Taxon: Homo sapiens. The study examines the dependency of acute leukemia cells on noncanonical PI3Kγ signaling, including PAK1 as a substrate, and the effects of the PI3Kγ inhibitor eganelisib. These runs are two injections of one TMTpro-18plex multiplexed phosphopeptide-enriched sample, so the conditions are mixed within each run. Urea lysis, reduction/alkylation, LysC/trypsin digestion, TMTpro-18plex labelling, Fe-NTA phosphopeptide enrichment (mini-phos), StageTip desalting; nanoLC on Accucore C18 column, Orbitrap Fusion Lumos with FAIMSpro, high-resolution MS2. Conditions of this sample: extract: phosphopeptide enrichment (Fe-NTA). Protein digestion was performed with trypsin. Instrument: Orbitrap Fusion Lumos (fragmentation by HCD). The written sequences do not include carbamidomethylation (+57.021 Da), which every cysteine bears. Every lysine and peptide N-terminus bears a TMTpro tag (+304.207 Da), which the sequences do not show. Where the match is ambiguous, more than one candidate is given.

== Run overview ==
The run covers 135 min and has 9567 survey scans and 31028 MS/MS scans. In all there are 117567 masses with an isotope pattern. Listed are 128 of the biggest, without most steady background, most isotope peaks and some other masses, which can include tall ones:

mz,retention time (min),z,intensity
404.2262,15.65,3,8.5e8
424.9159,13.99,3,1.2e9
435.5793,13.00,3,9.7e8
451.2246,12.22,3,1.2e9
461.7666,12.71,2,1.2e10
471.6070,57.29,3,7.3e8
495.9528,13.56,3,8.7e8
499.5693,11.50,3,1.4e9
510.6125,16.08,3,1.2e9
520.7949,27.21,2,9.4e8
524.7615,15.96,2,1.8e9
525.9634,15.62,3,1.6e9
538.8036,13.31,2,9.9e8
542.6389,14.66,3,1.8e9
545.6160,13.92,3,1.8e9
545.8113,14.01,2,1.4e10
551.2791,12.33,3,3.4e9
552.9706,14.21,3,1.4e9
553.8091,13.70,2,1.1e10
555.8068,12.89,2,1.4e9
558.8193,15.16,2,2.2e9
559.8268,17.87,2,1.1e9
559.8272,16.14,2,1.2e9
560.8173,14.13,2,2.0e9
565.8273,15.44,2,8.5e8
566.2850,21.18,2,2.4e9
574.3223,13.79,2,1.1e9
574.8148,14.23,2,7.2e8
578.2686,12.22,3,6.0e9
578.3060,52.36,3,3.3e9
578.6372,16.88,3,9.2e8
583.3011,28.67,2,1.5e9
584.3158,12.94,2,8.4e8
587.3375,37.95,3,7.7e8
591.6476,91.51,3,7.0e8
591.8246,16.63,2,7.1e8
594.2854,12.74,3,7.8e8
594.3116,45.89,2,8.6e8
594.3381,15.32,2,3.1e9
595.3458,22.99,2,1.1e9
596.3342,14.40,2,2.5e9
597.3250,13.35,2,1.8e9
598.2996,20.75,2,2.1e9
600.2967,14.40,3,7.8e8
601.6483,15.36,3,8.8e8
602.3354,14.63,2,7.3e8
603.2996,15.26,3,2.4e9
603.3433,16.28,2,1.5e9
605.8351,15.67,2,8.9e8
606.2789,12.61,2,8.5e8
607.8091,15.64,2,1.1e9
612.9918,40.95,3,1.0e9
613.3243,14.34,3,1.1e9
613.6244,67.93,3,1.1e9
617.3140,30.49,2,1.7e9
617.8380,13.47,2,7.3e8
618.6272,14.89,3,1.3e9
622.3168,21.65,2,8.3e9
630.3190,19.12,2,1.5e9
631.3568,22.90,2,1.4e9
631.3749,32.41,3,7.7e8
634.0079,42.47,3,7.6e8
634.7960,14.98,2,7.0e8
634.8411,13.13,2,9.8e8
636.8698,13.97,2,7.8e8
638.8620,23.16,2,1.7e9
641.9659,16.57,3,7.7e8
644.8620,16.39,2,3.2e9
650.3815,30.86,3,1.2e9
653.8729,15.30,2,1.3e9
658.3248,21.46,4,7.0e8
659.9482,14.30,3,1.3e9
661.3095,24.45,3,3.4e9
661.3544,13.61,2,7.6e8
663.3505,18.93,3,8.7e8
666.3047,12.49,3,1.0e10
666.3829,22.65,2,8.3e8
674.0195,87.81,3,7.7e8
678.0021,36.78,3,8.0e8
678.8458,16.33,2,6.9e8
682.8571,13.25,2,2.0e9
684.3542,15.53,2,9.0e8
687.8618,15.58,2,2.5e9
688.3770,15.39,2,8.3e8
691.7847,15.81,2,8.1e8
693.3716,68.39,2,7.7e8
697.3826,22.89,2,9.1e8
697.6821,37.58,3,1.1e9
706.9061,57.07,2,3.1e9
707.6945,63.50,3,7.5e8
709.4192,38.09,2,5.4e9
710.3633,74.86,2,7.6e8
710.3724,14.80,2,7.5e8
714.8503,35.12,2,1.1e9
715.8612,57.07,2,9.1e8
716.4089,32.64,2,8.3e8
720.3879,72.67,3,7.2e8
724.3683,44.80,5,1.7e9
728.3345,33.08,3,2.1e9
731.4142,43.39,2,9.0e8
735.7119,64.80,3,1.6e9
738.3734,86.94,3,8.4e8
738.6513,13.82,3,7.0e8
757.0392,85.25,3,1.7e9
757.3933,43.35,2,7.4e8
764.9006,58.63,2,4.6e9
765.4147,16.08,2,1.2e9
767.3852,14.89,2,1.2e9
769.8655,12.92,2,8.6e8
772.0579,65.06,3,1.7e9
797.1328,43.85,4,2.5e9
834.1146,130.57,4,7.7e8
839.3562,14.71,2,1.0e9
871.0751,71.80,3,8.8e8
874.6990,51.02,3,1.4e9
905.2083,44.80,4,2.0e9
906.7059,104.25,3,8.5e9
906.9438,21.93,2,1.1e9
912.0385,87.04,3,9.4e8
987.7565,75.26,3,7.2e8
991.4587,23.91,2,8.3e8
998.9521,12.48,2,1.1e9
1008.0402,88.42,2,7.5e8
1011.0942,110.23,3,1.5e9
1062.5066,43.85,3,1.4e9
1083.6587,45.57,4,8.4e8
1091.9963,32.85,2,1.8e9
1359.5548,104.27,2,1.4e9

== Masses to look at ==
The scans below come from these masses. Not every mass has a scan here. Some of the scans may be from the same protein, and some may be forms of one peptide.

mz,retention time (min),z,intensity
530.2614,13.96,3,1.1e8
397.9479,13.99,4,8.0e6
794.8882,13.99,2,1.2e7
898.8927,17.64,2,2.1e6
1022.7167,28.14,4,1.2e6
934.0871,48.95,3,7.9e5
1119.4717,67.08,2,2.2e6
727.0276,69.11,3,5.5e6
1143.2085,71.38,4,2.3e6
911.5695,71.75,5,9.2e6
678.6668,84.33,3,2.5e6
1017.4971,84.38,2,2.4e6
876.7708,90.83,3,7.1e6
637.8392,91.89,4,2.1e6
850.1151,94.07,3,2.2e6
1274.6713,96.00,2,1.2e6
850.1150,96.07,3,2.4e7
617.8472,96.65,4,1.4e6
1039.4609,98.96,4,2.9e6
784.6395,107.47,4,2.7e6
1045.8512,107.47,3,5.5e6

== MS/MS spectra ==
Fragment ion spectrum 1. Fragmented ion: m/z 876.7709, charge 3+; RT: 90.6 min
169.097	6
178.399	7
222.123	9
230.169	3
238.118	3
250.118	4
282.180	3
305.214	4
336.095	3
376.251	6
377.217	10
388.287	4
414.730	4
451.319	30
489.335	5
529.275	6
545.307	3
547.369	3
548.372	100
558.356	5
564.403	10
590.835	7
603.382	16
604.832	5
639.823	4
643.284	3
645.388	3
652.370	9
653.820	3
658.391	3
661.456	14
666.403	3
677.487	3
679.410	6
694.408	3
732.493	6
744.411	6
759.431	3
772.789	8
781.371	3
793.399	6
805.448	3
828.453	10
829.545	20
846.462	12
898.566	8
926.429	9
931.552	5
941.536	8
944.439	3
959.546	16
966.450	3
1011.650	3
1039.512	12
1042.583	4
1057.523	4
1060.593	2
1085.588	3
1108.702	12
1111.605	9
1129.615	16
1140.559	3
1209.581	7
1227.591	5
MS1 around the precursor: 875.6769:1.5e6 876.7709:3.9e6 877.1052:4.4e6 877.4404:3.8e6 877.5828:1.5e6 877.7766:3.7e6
Matched peaks:
548.372 → y2+
451.319 → y1+
829.545 → y5+
603.382 → y9-H3PO4++
959.546 → b8-H3PO4+
661.456 → y3+
1108.702 → y8-H3PO4+
1039.512 → b8-H2O+
846.462 → b7-H3PO4+
926.429 → b7-H2O+
652.370 → y9++
898.566 → y6-H3PO4+
376.251 → b1+
169.097 → int(PA)
732.493 → y4+
558.356 → b3-H3PO4+
489.335 → b2+
1227.591 → b10-H3PO4+
305.214 → whole tag
1057.523 → b8+
759.431 → b6-H3PO4+
944.439 → b7+
643.284 → int(PPLS(ph)PA)
336.095 → int(S(ph)PA)
1140.559 → b9-H2O+
645.388 → b4-H3PO4+
282.180 → int(PAL)
1011.650 → y7-H3PO4+
1060.593 → b9-H3PO4+
Assignment: ALS(ph)SGGSITS(ph)PPLS(ph)PALPK
P(correct): 0.80
Alternative assignments: ALSS(ph)GGSITS(ph)PPLS(ph)PALPK, probability 0.20
Source protein: GRB10-interacting GYF protein 2 (GIGYF2, Q6Y7W6)

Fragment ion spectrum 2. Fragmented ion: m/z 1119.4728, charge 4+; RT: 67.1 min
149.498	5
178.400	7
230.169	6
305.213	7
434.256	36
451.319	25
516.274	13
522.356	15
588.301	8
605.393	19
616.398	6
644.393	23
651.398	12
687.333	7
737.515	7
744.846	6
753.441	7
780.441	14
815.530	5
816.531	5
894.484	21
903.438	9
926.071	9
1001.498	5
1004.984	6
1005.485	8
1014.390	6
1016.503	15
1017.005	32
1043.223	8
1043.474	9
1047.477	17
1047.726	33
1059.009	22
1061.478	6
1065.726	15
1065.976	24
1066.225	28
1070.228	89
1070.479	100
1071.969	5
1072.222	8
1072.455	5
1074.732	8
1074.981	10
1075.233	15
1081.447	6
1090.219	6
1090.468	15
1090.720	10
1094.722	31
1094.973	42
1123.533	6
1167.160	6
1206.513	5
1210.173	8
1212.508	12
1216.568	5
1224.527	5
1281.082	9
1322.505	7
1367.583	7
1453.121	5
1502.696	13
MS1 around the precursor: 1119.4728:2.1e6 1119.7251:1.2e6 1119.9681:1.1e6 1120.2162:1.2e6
Matched peaks:
1094.973 → p-H3PO4++++ isotope
434.256 → b1+
1094.722 → p-H3PO4++++
451.319 → y1+
644.393 → b3+
1059.009 → b15++
894.484 → y5+
522.356 → y2+
780.441 → y4+
1502.696 → b10+
516.274 → y6++
651.398 → y3+
1281.082 → b19++
903.438 → b12++
588.301 → y8++
305.213 → whole tag
687.333 → y10-H3PO4++
1123.533 → b16++
744.846 → y11-H3PO4++
616.398 → a3+
1216.568 → b18++
1001.498 → b14++
1453.121 → b22-H3PO4++
Assignment: EPIPEEQEMDFRPVDEGEECS(ph)DS(ph)EGSHNEEAK isolated at M+1
P(correct): 0.90
Alternative assignments: EPIPEEQEMDFRPVDEGEECS(ph)DSEGS(ph)HNEEAK isolated at M+1, probability 0.10
Source protein: GRB10-interacting GYF protein 2 (GIGYF2, Q6Y7W6)

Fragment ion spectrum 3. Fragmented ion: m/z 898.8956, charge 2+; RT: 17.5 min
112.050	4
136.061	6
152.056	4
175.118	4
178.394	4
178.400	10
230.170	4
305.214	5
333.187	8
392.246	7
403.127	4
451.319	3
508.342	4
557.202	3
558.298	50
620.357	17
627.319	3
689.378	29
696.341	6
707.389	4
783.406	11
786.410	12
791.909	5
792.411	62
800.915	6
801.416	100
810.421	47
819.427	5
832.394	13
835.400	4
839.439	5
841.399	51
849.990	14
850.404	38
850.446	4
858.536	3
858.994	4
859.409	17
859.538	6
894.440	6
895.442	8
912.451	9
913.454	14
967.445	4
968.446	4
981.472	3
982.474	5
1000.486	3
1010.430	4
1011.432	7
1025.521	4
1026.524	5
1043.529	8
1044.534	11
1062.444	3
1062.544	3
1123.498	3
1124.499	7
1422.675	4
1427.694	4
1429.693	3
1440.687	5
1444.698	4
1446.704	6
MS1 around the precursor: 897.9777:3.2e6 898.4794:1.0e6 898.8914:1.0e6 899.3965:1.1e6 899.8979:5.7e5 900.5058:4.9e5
Matched peaks:
558.298 → y6+
689.378 → b4-H3PO4+
620.357 → b3+
912.451 → y10-H3PO4+
333.187 → y3+
392.246 → b1+
305.214 → whole tag
175.118 → y1+
1010.430 → y10+
968.446 → b6-H2O+ isotope
967.445 → b6-H2O+
627.319 → y7-H3PO4+
Assignment: SLDS(ph)PTSS(ph)PGAGTR
P(correct): 0.90
Alternative assignments: n/a
Source protein: GEM-interacting protein (GMIP, Q9P107)

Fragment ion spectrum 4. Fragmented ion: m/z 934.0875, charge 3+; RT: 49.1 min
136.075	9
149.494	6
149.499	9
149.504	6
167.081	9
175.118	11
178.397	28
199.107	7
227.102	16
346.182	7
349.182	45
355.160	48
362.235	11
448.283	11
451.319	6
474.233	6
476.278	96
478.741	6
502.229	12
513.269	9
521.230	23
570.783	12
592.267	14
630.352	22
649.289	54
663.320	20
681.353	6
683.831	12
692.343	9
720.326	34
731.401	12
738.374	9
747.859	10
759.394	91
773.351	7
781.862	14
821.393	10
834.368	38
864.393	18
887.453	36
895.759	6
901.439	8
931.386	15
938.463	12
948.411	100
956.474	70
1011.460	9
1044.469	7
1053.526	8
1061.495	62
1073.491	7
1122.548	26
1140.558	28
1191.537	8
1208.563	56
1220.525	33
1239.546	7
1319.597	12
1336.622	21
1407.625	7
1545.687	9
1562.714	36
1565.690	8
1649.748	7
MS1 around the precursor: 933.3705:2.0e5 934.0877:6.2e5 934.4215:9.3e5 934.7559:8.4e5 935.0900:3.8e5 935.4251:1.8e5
Matched peaks:
948.411 → y10+
476.278 → b2+
759.394 → b5+
956.474 → b7-H3PO4+
1061.495 → y11+
1208.563 → y12+
649.289 → y7+
355.160 → int(PEQ)
349.182 → y3+
834.368 → y9+
1562.714 → y15+
887.453 → b6+
720.326 → y8+
1220.525 → b9-H2O+
1140.558 → b9-H3PO4+
521.230 → y5+
630.352 → b4+
1336.622 → y13+
227.102 → int(PE)
931.386 → y10-NH3+
592.267 → y6+
781.862 → y15++
502.229 → int(PEQF)
1319.597 → y13-NH3+
731.401 → a5+
362.235 → b1+
175.118 → y1+
448.283 → a2+
1545.687 → y15-NH3+
1053.526 → b8-H3PO4+
1191.537 → y12-NH3+
1649.748 → y16+
773.351 → y15-NH3++
199.107 → int(PE-CO)
1044.469 → y11-NH3+
Assignment: GNPGEQS(ph)PSPEQFINNAGAGDSSR
P(correct): 0.99
Alternative assignments: n/a
Source protein: Centrosomal protein of 41 kDa (CEP41, Q9BYV8)
Further peaks fit a co-eluting peptide: GFGDGYNGYGGGPGGGNFGGSPGYGGGR, charge 3, m/z 933.75; its peaks: y4+ 346.182, y7+ 663.320, b4+ 681.353, b5+ 738.374, y10+ 864.393, b6+ 901.439, y11+ 1011.460, y14+ 1239.546

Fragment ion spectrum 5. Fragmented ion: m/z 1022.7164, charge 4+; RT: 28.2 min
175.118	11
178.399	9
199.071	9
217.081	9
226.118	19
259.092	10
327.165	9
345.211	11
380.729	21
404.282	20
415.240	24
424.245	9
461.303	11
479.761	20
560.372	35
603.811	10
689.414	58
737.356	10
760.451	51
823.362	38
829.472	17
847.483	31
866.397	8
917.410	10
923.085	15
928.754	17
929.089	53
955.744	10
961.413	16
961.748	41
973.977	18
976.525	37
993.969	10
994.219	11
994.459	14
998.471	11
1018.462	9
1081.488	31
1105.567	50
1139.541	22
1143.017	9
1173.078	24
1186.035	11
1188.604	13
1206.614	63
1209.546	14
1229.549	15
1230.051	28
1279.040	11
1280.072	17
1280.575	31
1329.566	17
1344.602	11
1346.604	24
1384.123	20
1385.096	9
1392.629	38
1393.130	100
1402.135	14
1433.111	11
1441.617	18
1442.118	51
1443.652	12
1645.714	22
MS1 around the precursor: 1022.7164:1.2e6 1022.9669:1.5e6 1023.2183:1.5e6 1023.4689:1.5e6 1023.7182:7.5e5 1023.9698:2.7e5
Matched peaks:
1393.130 → y26-H3PO4++ isotope
1206.614 → b9+
689.414 → b4+
1442.118 → y26++ isotope
760.451 → b5+
1105.567 → b8+
961.748 → y26+++ isotope
823.362 → y14++
1392.629 → y26-H3PO4++
976.525 → b7+
560.372 → b3+
1081.488 → y9+
1280.575 → y24-H3PO4++ isotope
847.483 → b6+
1230.051 → y23-H3PO4++ isotope
1173.078 → b21-H3PO4++
1346.604 → y11+
1645.714 → y14+
404.282 → b1+
226.118 → y3++
1441.617 → y26++
1329.566 → y11-NH3+
829.472 → b6-H2O+
1280.072 → y24-H3PO4++
961.413 → y26+++
1229.549 → y23-H3PO4++
1209.546 → y10+
994.459 → y8+
1188.604 → b9-H2O+
1433.111 → y26-NH3++
461.303 → b2+
1186.035 → y22-H3PO4++
175.118 → y1+
737.356 → y6+
259.092 → int(EE)
217.081 → int(SE)
327.165 → int(TPQ)
1018.462 → p-NH3++++
199.071 → int(SE-H2O)
866.397 → y7+
Assignment: VGVEASEETPQTSSSSARPGT(ph)PSDHQSQEASQFER
P(correct): 0.55
Alternative assignments: VGVEASEETPQTSS(ph)SSARPGTPSDHQSQEASQFER, probability 0.15; VGVEASEETPQTSSS(ph)SARPGTPSDHQSQEASQFER, probability 0.15; VGVEASEETPQTSSSS(ph)ARPGTPSDHQSQEASQFER, probability 0.10
Source protein: GRB10-interacting GYF protein 2 (GIGYF2, Q6Y7W6)

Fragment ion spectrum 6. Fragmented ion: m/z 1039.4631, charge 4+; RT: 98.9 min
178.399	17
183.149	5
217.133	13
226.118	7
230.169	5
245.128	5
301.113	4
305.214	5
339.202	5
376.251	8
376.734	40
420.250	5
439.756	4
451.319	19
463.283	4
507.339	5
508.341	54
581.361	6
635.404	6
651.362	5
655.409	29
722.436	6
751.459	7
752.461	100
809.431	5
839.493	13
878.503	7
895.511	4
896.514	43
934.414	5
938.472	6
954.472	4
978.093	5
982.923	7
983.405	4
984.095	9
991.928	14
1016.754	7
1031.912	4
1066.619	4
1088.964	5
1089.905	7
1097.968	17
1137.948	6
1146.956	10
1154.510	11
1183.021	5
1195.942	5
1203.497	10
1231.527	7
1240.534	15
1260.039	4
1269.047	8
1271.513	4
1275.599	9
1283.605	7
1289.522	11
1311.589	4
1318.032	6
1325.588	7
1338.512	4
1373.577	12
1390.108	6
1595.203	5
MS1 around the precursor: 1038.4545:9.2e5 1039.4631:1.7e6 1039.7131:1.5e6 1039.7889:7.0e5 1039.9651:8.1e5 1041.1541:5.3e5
Matched peaks:
752.461 → y4+
508.341 → y2+
896.514 → y6+
376.734 → y4++
655.409 → y3+
451.319 → y1+
839.493 → y5+
217.133 → int(PF-CO)
1289.522 → b10-H3PO4+
1203.497 → b19-H3PO4++
1146.956 → b18-H3PO4++
376.251 → b1+
878.503 → y6-H2O+
1231.527 → y31+++
1089.905 → b16++
1318.032 → b22-H3PO4++
938.472 → b7+
420.250 → y5++
1195.942 → b18++
809.431 → b6+
305.214 → whole tag
245.128 → int(PF)
651.362 → b4+
983.405 → b15-H3PO4++
439.756 → y6-H2O++
301.113 → int(ENG)
1338.512 → b21++
463.283 → b2+
1066.619 → y8+
Assignment: ASSTGTES(ph)S(ph)DDFEERDPDLGDGLENGLGSPFGK
P(correct): 0.98
Alternative assignments: n/a
Source protein: GEM-interacting protein (GMIP, Q9P107)

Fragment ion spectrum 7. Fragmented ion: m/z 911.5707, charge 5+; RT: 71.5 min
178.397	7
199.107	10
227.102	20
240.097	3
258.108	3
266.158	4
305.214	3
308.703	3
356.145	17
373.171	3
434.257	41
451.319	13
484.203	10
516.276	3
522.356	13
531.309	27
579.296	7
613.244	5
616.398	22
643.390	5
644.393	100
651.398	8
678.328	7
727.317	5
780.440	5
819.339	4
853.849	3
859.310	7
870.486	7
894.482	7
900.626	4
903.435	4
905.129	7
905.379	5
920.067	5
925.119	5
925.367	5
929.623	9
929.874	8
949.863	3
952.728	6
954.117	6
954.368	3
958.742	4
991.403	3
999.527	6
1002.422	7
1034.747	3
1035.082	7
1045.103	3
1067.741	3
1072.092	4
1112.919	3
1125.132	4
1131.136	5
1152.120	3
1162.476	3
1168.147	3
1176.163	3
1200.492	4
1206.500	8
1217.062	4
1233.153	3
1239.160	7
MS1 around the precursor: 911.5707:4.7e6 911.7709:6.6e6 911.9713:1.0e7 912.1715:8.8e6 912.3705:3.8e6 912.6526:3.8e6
Matched peaks:
644.393 → b3+
434.257 → b1+
531.309 → b2+
616.398 → a3+
227.102 → int(PE)
356.145 → int(PEE)
451.319 → y1+
522.356 → y2+
199.107 → int(PE-CO)
484.203 → int(PEEQ)
651.398 → y3+
870.486 → b5+
894.482 → y5+
579.296 → y8-H3PO4++
999.527 → b6+
613.244 → int(PEEQE)
780.440 → y4+
727.317 → y10-H3PO4++
903.435 → b12++
305.214 → whole tag
258.108 → int(EQ)
516.276 → y6++
240.097 → int(EQ-H2O)
Assignment: EPIPEEQEMDFRPVDEGEECS(ph)DS(ph)EGS(ph)HNEEAK
P(correct): 0.75
Alternative assignments: other, probability 0.25
Source protein: GRB10-interacting GYF protein 2 (GIGYF2, Q6Y7W6), if the peptide is right

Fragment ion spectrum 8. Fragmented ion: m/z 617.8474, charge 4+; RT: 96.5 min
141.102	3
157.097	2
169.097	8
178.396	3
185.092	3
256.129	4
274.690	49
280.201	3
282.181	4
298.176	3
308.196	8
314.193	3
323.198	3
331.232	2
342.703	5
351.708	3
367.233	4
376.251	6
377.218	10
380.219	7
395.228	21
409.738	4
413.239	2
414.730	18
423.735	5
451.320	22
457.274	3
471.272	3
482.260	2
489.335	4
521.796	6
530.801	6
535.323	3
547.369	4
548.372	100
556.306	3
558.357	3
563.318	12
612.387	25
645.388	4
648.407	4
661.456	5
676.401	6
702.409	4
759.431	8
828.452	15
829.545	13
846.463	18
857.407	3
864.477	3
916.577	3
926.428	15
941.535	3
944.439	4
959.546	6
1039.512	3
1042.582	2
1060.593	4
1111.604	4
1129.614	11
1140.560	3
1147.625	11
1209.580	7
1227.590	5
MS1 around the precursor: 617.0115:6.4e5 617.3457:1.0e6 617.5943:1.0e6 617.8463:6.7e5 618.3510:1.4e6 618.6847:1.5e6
Matched peaks:
548.372 → y2+
274.690 → y2++
612.387 → y9++
451.320 → y1+
395.228 → int(SPPL)
846.463 → b7-H3PO4+
926.428 → b7-H2O+
829.545 → y5+
563.318 → int(PPLSPA)
1147.625 → b10-H3PO4+
308.196 → int(PPL)
169.097 → int(PA)
759.431 → b6-H3PO4+
959.546 → b8-H3PO4+
376.251 → b1+
1227.590 → b10-H2O+
661.456 → y3+
256.129 → int(SPA)
489.335 → b2+
702.409 → b5-H3PO4+
944.439 → b7+
1060.593 → b9-H3PO4+
282.181 → int(PAL)
645.388 → b4-H3PO4+
558.357 → b3-H3PO4+
1039.512 → b8-H2O+
185.092 → int(SP)
298.176 → int(PLS)
857.407 → b6+
141.102 → int(PA-CO)
916.577 → y6+
941.535 → y17-H3PO4++
1140.560 → b9-H2O+
331.232 → y3++
157.097 → int(SP-CO)
Assignment: ALS(ph)SGGSITSPPLSPALPK
P(correct): 0.75
Alternative assignments: ALSS(ph)GGSITSPPLSPALPK, probability 0.25
Source protein: GRB10-interacting GYF protein 2 (GIGYF2, Q6Y7W6)

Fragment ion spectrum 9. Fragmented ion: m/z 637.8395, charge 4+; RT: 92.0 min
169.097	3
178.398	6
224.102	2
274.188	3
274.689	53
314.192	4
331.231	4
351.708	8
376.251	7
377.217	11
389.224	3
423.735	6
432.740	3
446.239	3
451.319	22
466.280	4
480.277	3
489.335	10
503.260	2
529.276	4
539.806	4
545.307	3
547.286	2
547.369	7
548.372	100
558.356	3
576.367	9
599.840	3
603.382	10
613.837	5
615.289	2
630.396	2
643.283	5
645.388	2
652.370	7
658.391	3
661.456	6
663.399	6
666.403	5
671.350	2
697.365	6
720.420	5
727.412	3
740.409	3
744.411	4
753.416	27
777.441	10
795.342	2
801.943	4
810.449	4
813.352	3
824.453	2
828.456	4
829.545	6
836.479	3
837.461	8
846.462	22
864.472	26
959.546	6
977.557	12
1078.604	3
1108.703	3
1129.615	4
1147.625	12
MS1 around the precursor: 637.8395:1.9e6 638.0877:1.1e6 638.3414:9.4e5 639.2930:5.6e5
Matched peaks:
548.372 → y2+
274.689 → y2++
864.472 → b7+
451.319 → y1+
846.462 → b7-H2O+
1147.625 → b10-H3PO4+
977.557 → b8+
777.441 → b6+
489.335 → b2+
603.382 → y9-H3PO4++
576.367 → b3+
837.461 → y13-H3PO4++
376.251 → b1+
652.370 → y9++
829.545 → y5+
663.399 → b4+
661.456 → y3+
959.546 → b8-H2O+
643.283 → int(PPLS(ph)PA)
720.420 → b5+
331.231 → y3++
836.479 → a7+
1078.604 → b9+
558.356 → b3-H2O+
1108.703 → y8-H3PO4+
169.097 → int(PA)
645.388 → b4-H2O+
Assignment: ALSSGGSITS(ph)PPLS(ph)PALPK
P(correct): 0.99
Alternative assignments: n/a
Source protein: GRB10-interacting GYF protein 2 (GIGYF2, Q6Y7W6)

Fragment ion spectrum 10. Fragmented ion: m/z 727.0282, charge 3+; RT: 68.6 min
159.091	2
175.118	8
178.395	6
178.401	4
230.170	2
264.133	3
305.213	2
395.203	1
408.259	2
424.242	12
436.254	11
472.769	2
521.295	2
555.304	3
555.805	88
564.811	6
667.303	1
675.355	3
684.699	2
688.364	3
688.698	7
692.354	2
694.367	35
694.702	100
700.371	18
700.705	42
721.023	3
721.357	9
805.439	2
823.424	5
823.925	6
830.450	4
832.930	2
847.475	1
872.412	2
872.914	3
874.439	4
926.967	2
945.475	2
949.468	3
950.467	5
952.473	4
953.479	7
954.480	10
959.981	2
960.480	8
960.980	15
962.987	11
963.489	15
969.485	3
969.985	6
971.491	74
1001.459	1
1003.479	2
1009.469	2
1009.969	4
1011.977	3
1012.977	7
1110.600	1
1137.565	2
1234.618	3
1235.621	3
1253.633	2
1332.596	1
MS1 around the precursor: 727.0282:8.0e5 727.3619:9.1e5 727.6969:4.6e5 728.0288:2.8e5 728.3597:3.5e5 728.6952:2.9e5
Matched peaks:
555.805 → b8-H3PO4++
971.491 → y8+
694.367 → p-H3PO4+++
424.242 → b5++
436.254 → b1+
721.357 → p-NH3+++
175.118 → y1+
953.479 → y8-H2O+
823.925 → y15-H3PO4++ isotope
823.424 → y15-H3PO4++
830.450 → b5-NH3+
874.439 → y7+
1235.621 → y11-H3PO4+ isotope
872.914 → y15++ isotope
1234.618 → y11-H3PO4+
721.023 → p-H2O+++
159.091 → imm(W)
521.295 → b7++
472.769 → b6++
408.259 → a1+
872.412 → y15++
1137.565 → y10-H3PO4+
305.213 → whole tag
1110.600 → b8-H3PO4+
847.475 → b5+
1332.596 → y11+
Assignment: MPSARPPS(ph)PPLSSWER
P(correct): 0.90
Alternative assignments: n/a
Source protein: Kinesin-like protein KIF1C (KIF1C, O43896)

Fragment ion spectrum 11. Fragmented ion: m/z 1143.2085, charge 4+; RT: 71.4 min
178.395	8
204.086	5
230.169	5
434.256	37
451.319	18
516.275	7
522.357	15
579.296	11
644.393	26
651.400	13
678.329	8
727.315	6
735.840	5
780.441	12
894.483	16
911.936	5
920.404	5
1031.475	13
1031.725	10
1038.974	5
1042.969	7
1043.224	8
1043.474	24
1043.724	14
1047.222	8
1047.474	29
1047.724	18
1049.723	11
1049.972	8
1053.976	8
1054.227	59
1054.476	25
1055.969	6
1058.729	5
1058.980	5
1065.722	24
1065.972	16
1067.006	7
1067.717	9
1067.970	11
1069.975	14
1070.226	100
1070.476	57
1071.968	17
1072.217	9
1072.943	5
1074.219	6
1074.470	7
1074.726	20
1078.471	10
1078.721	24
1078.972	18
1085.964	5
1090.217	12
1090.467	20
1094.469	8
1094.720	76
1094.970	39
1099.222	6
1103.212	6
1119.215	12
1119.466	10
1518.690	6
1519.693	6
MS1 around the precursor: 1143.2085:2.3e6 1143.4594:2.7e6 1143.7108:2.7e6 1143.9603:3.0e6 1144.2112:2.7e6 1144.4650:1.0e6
Matched peaks:
434.256 → b1+
644.393 → b3+
451.319 → y1+
894.483 → y5+
522.357 → y2+
651.400 → y3+
780.441 → y4+
579.296 → y8-H3PO4++
1067.006 → b15++
516.275 → y6++
1519.693 → b10+ isotope
727.315 → y10-H3PO4++
1518.690 → b10+
Assignment: EPIPEEQEM(ox)DFRPVDEGEECS(ph)DS(ph)EGS(ph)HNEEAK
P(correct): 0.80
Alternative assignments: other, probability 0.20
Source protein: GRB10-interacting GYF protein 2 (GIGYF2, Q6Y7W6), if the peptide is right

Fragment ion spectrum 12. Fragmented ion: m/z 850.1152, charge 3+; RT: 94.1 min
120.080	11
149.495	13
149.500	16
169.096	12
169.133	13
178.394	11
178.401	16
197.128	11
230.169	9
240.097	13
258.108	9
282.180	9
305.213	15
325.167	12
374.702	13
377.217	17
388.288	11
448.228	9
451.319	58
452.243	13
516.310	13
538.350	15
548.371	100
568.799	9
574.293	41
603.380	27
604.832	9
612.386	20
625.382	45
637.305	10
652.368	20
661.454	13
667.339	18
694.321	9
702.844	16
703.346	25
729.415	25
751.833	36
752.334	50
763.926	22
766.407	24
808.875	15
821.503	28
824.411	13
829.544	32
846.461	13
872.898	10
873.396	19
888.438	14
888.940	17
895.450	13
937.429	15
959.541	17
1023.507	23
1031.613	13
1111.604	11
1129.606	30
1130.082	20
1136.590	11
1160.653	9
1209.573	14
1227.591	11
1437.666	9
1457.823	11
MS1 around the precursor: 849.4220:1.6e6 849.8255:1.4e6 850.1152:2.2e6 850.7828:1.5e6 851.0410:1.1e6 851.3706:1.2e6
The same neutral mass as scan 9, at another charge, but 2 min later. A modification may sit on another residue here, which would move the fragments between the two sites. The peaks in common include that scan's y1+, y2+, y3+, y5+ and y9++.
Matched peaks:
548.371 → y2+
451.319 → y1+
829.544 → y5+
603.380 → y9-H3PO4++
652.368 → y9++
959.541 → b8-H3PO4+
305.213 → whole tag
846.461 → b7-H3PO4+
661.454 → y3+
1227.591 → b10-H2O+
282.180 → int(PAL)
Assignment: ALSSGGS(ph)ITSPPLS(ph)PALPK
P(correct): 0.60
Alternative assignments: ALSSGGS(ph)ITS(ph)PPLSPALPK, probability 0.10; ALSSGGSITS(ph)PPLS(ph)PALPK, probability 0.10; other, probability 0.20
Source protein: GRB10-interacting GYF protein 2 (GIGYF2, Q6Y7W6)

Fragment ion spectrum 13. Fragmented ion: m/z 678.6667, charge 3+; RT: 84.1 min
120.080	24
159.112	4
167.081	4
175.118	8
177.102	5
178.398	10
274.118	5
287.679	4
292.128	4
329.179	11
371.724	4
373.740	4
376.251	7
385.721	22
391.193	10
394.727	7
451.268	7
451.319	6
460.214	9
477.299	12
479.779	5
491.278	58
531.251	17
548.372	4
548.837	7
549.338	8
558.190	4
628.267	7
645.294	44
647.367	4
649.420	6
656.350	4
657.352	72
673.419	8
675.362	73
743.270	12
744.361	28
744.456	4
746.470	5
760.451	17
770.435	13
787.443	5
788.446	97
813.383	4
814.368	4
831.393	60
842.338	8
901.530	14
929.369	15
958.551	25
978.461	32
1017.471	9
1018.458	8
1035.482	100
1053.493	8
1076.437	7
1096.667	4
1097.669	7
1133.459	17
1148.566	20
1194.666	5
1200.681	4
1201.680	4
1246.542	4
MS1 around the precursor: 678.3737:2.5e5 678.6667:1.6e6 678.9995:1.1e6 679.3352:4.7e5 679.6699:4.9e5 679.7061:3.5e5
Matched peaks:
1035.482 → y10-H3PO4+
788.446 → b5+
675.362 → b4+
657.352 → b4-H2O+
831.393 → y8-H3PO4+
491.278 → b2+
645.294 → y6-H3PO4+
978.461 → y9-H3PO4+
744.361 → y7-H3PO4+
958.551 → b7+
120.080 → imm(F)
1148.566 → y11-H3PO4+
1133.459 → y10+
531.251 → y5-H3PO4+
760.451 → a5+
929.369 → y8+
901.530 → b6+
770.435 → b5-H2O+
743.270 → y6+
391.193 → y3+
460.214 → y4-H3PO4+
175.118 → y1+
842.338 → y7+
376.251 → b1+
1076.437 → y9+
274.118 → int(GFS-H2O)
292.128 → int(GFS)
558.190 → y4+
647.367 → a4+
1246.542 → y11+
Assignment: ADPSLLGFSVNAS(ph)SER
P(correct): 0.95
Alternative assignments: ADPSLLGFSVNASS(ph)ER, probability 0.05
Source protein: GRB10-interacting GYF protein 2 (GIGYF2, Q6Y7W6)

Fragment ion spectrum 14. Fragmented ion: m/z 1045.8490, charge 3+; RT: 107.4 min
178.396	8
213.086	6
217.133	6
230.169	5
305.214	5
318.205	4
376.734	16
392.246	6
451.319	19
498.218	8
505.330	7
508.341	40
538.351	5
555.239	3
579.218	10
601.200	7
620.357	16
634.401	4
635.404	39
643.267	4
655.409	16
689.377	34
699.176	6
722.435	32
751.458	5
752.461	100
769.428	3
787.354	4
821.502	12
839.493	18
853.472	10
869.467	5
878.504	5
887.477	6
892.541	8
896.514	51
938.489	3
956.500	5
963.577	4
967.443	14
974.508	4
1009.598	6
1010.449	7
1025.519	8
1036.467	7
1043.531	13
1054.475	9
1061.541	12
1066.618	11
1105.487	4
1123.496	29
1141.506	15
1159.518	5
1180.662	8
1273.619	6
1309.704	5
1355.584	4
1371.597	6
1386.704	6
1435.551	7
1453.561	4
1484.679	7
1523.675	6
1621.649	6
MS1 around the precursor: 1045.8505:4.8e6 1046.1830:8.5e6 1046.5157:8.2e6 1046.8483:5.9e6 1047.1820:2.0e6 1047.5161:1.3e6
Matched peaks:
752.461 → y4+
896.514 → y6+
508.341 → y2+
689.377 → b4-H3PO4+
451.319 → y1+
839.493 → y5+
376.734 → y4++
655.409 → y3+
620.357 → b3+
1141.506 → b8-H2O+
967.443 → b6-H2O+
1061.541 → b8-H3PO4+
1066.618 → y8+
1054.475 → b7-H2O+
1180.662 → y9+
498.218 → int(PDLGD)
505.330 → b2+
1484.679 → b11+
1386.704 → b11-H3PO4+
1273.619 → b10-H3PO4+
213.086 → int(PD)
392.246 → b1+
1371.597 → b10+
1009.598 → y7+
887.477 → b6-H3PO4+
1309.704 → y10+
1159.518 → b8+
878.504 → y6-H2O+
305.214 → whole tag
974.508 → b7-H3PO4+
787.354 → b4+
555.239 → int(PDLGDG)
Assignment: SLDS(ph)PTSSPDLGDGLENGLGSPFGK
P(correct): 0.99
Alternative assignments: n/a
Source protein: a variant or close relative of GEM-interacting protein (GMIP, Q9P107)

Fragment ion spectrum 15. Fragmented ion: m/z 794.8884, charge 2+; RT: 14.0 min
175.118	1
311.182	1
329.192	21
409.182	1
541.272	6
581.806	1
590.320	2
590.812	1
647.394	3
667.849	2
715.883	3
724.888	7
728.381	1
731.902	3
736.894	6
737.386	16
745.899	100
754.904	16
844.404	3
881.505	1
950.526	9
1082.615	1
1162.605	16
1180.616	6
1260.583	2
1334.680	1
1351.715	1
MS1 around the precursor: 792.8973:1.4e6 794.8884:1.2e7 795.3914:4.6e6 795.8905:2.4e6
Matched peaks:
745.899 → p-H3PO4++
329.192 → y3+
1162.605 → b7-H3PO4+
950.526 → b5-H3PO4+
541.272 → y5+
647.394 → b2+
844.404 → y8-H3PO4+
1260.583 → b7+
175.118 → y1+
311.182 → y3-H2O+
881.505 → b4+
581.806 → b7-H3PO4++
Assignment: WRPHS(ph)PDGPR
P(correct): 0.99
Alternative assignments: n/a
Source protein: GRB10-interacting GYF protein 2 (GIGYF2, Q6Y7W6)

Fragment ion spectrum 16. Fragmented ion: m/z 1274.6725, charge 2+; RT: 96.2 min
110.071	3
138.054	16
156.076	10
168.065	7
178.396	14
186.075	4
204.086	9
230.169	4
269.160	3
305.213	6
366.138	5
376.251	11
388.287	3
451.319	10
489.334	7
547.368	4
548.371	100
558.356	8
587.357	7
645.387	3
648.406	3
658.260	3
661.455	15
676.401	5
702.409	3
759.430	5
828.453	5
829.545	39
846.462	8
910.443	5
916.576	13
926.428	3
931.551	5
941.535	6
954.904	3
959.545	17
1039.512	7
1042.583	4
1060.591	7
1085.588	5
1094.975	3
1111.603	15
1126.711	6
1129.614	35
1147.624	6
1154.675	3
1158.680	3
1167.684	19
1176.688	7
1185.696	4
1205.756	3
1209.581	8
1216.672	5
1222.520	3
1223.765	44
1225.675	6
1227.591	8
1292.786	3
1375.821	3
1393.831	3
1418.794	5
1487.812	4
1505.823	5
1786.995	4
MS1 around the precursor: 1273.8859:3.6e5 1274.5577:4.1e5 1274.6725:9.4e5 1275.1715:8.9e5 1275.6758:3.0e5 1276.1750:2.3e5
The same neutral mass as scan 9, at another charge, but 4 min later. A modification may sit on another residue here, which would move the fragments between the two sites. Recurring here: scan 9's b1+, b2+, y1+, y2+, y3+ and y5+.
Matched peaks:
548.371 → y2+
1223.765 → y9+
829.545 → y5+
959.545 → b8-H3PO4+
661.455 → y3+
916.576 → y6+
376.251 → b1+
451.319 → y1+
1227.591 → b10-H3PO4+
846.462 → y13++
558.356 → b3-H3PO4+
489.334 → b2+
1060.591 → b9-H3PO4+
1039.512 → b8-H2O+
305.213 → whole tag
1225.675 → p-H3PO4++
1126.711 → y8+
759.430 → b6-H3PO4+
645.387 → b4-H3PO4+
1292.786 → y10-H3PO4+
702.409 → b5-H3PO4+
926.428 → b7-H2O+
1393.831 → y11-H3PO4+
1205.756 → y9-H2O+
Assignment: ALS(ph)SGGSITS(ph)PPLSPALPK
P(correct): 0.85
Alternative assignments: ALSS(ph)GGSITS(ph)PPLSPALPK, probability 0.10
Source protein: GRB10-interacting GYF protein 2 (GIGYF2, Q6Y7W6)

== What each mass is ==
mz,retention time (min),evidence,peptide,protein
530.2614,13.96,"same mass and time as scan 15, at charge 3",WRPHS(ph)PDGPR,GIGYF2
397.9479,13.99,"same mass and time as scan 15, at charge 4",WRPHS(ph)PDGPR,GIGYF2
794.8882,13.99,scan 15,WRPHS(ph)PDGPR,GIGYF2
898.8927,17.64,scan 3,SLDS(ph)PTSS(ph)PGAGTR,GMIP
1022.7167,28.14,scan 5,VGVEASEETPQTSSSSARPGT(ph)PSDHQSQEASQFER (site uncertain),GIGYF2
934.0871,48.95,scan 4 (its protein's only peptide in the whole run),GNPGEQS(ph)PSPEQFINNAGAGDSSR,CEP41 (rests on one peptide)
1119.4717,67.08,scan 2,EPIPEEQEMDFRPVDEGEECS(ph)DS(ph)EGSHNEEAK isolated at M+1 (site uncertain),GIGYF2
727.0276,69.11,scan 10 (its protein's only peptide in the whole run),MPSARPPS(ph)PPLSSWER,KIF1C (rests on one peptide)
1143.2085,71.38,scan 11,EPIPEEQEM(ox)DFRPVDEGEECS(ph)DS(ph)EGS(ph)HNEEAK (uncertain),"GIGYF2, if the peptide is right"
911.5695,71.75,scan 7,EPIPEEQEMDFRPVDEGEECS(ph)DS(ph)EGS(ph)HNEEAK (uncertain),"GIGYF2, if the peptide is right"
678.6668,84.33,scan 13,ADPSLLGFSVNAS(ph)SER (site uncertain),GIGYF2
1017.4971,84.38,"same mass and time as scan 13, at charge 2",ADPSLLGFSVNAS(ph)SER (site uncertain),GIGYF2
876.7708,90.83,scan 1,ALS(ph)SGGSITS(ph)PPLS(ph)PALPK (site uncertain),GIGYF2
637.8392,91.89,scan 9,ALSSGGSITS(ph)PPLS(ph)PALPK,GIGYF2
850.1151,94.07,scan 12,ALSSGGS(ph)ITSPPLS(ph)PALPK (site uncertain),GIGYF2
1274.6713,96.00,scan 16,ALS(ph)SGGSITS(ph)PPLSPALPK (site uncertain),GIGYF2
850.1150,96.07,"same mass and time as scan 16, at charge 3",ALS(ph)SGGSITS(ph)PPLSPALPK (site uncertain),GIGYF2
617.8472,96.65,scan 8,ALS(ph)SGGSITSPPLSPALPK (site uncertain),GIGYF2
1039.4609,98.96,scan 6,ASSTGTES(ph)S(ph)DDFEERDPDLGDGLENGLGSPFGK,GMIP
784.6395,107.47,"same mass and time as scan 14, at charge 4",SLDS(ph)PTSSPDLGDGLENGLGSPFGK,a variant or close relative of GMIP
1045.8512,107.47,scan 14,SLDS(ph)PTSSPDLGDGLENGLGSPFGK,a variant or close relative of GMIP

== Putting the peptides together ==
- Scans 1, 2, 5, 8, 9, 12, 13, 15 and 16: 5 peptides of GRB10-interacting GYF protein 2 (GIGYF2, Q6Y7W6). These scans cover residues 17-35, 232-241, 315-346, 362-396 and 1272-1287 of its 1299 residues. Scans 7 and 11 may belong here too.
- Scans 3, 6 and 14: 3 peptides of GEM-interacting protein (GMIP, Q9P107) or of its close relatives.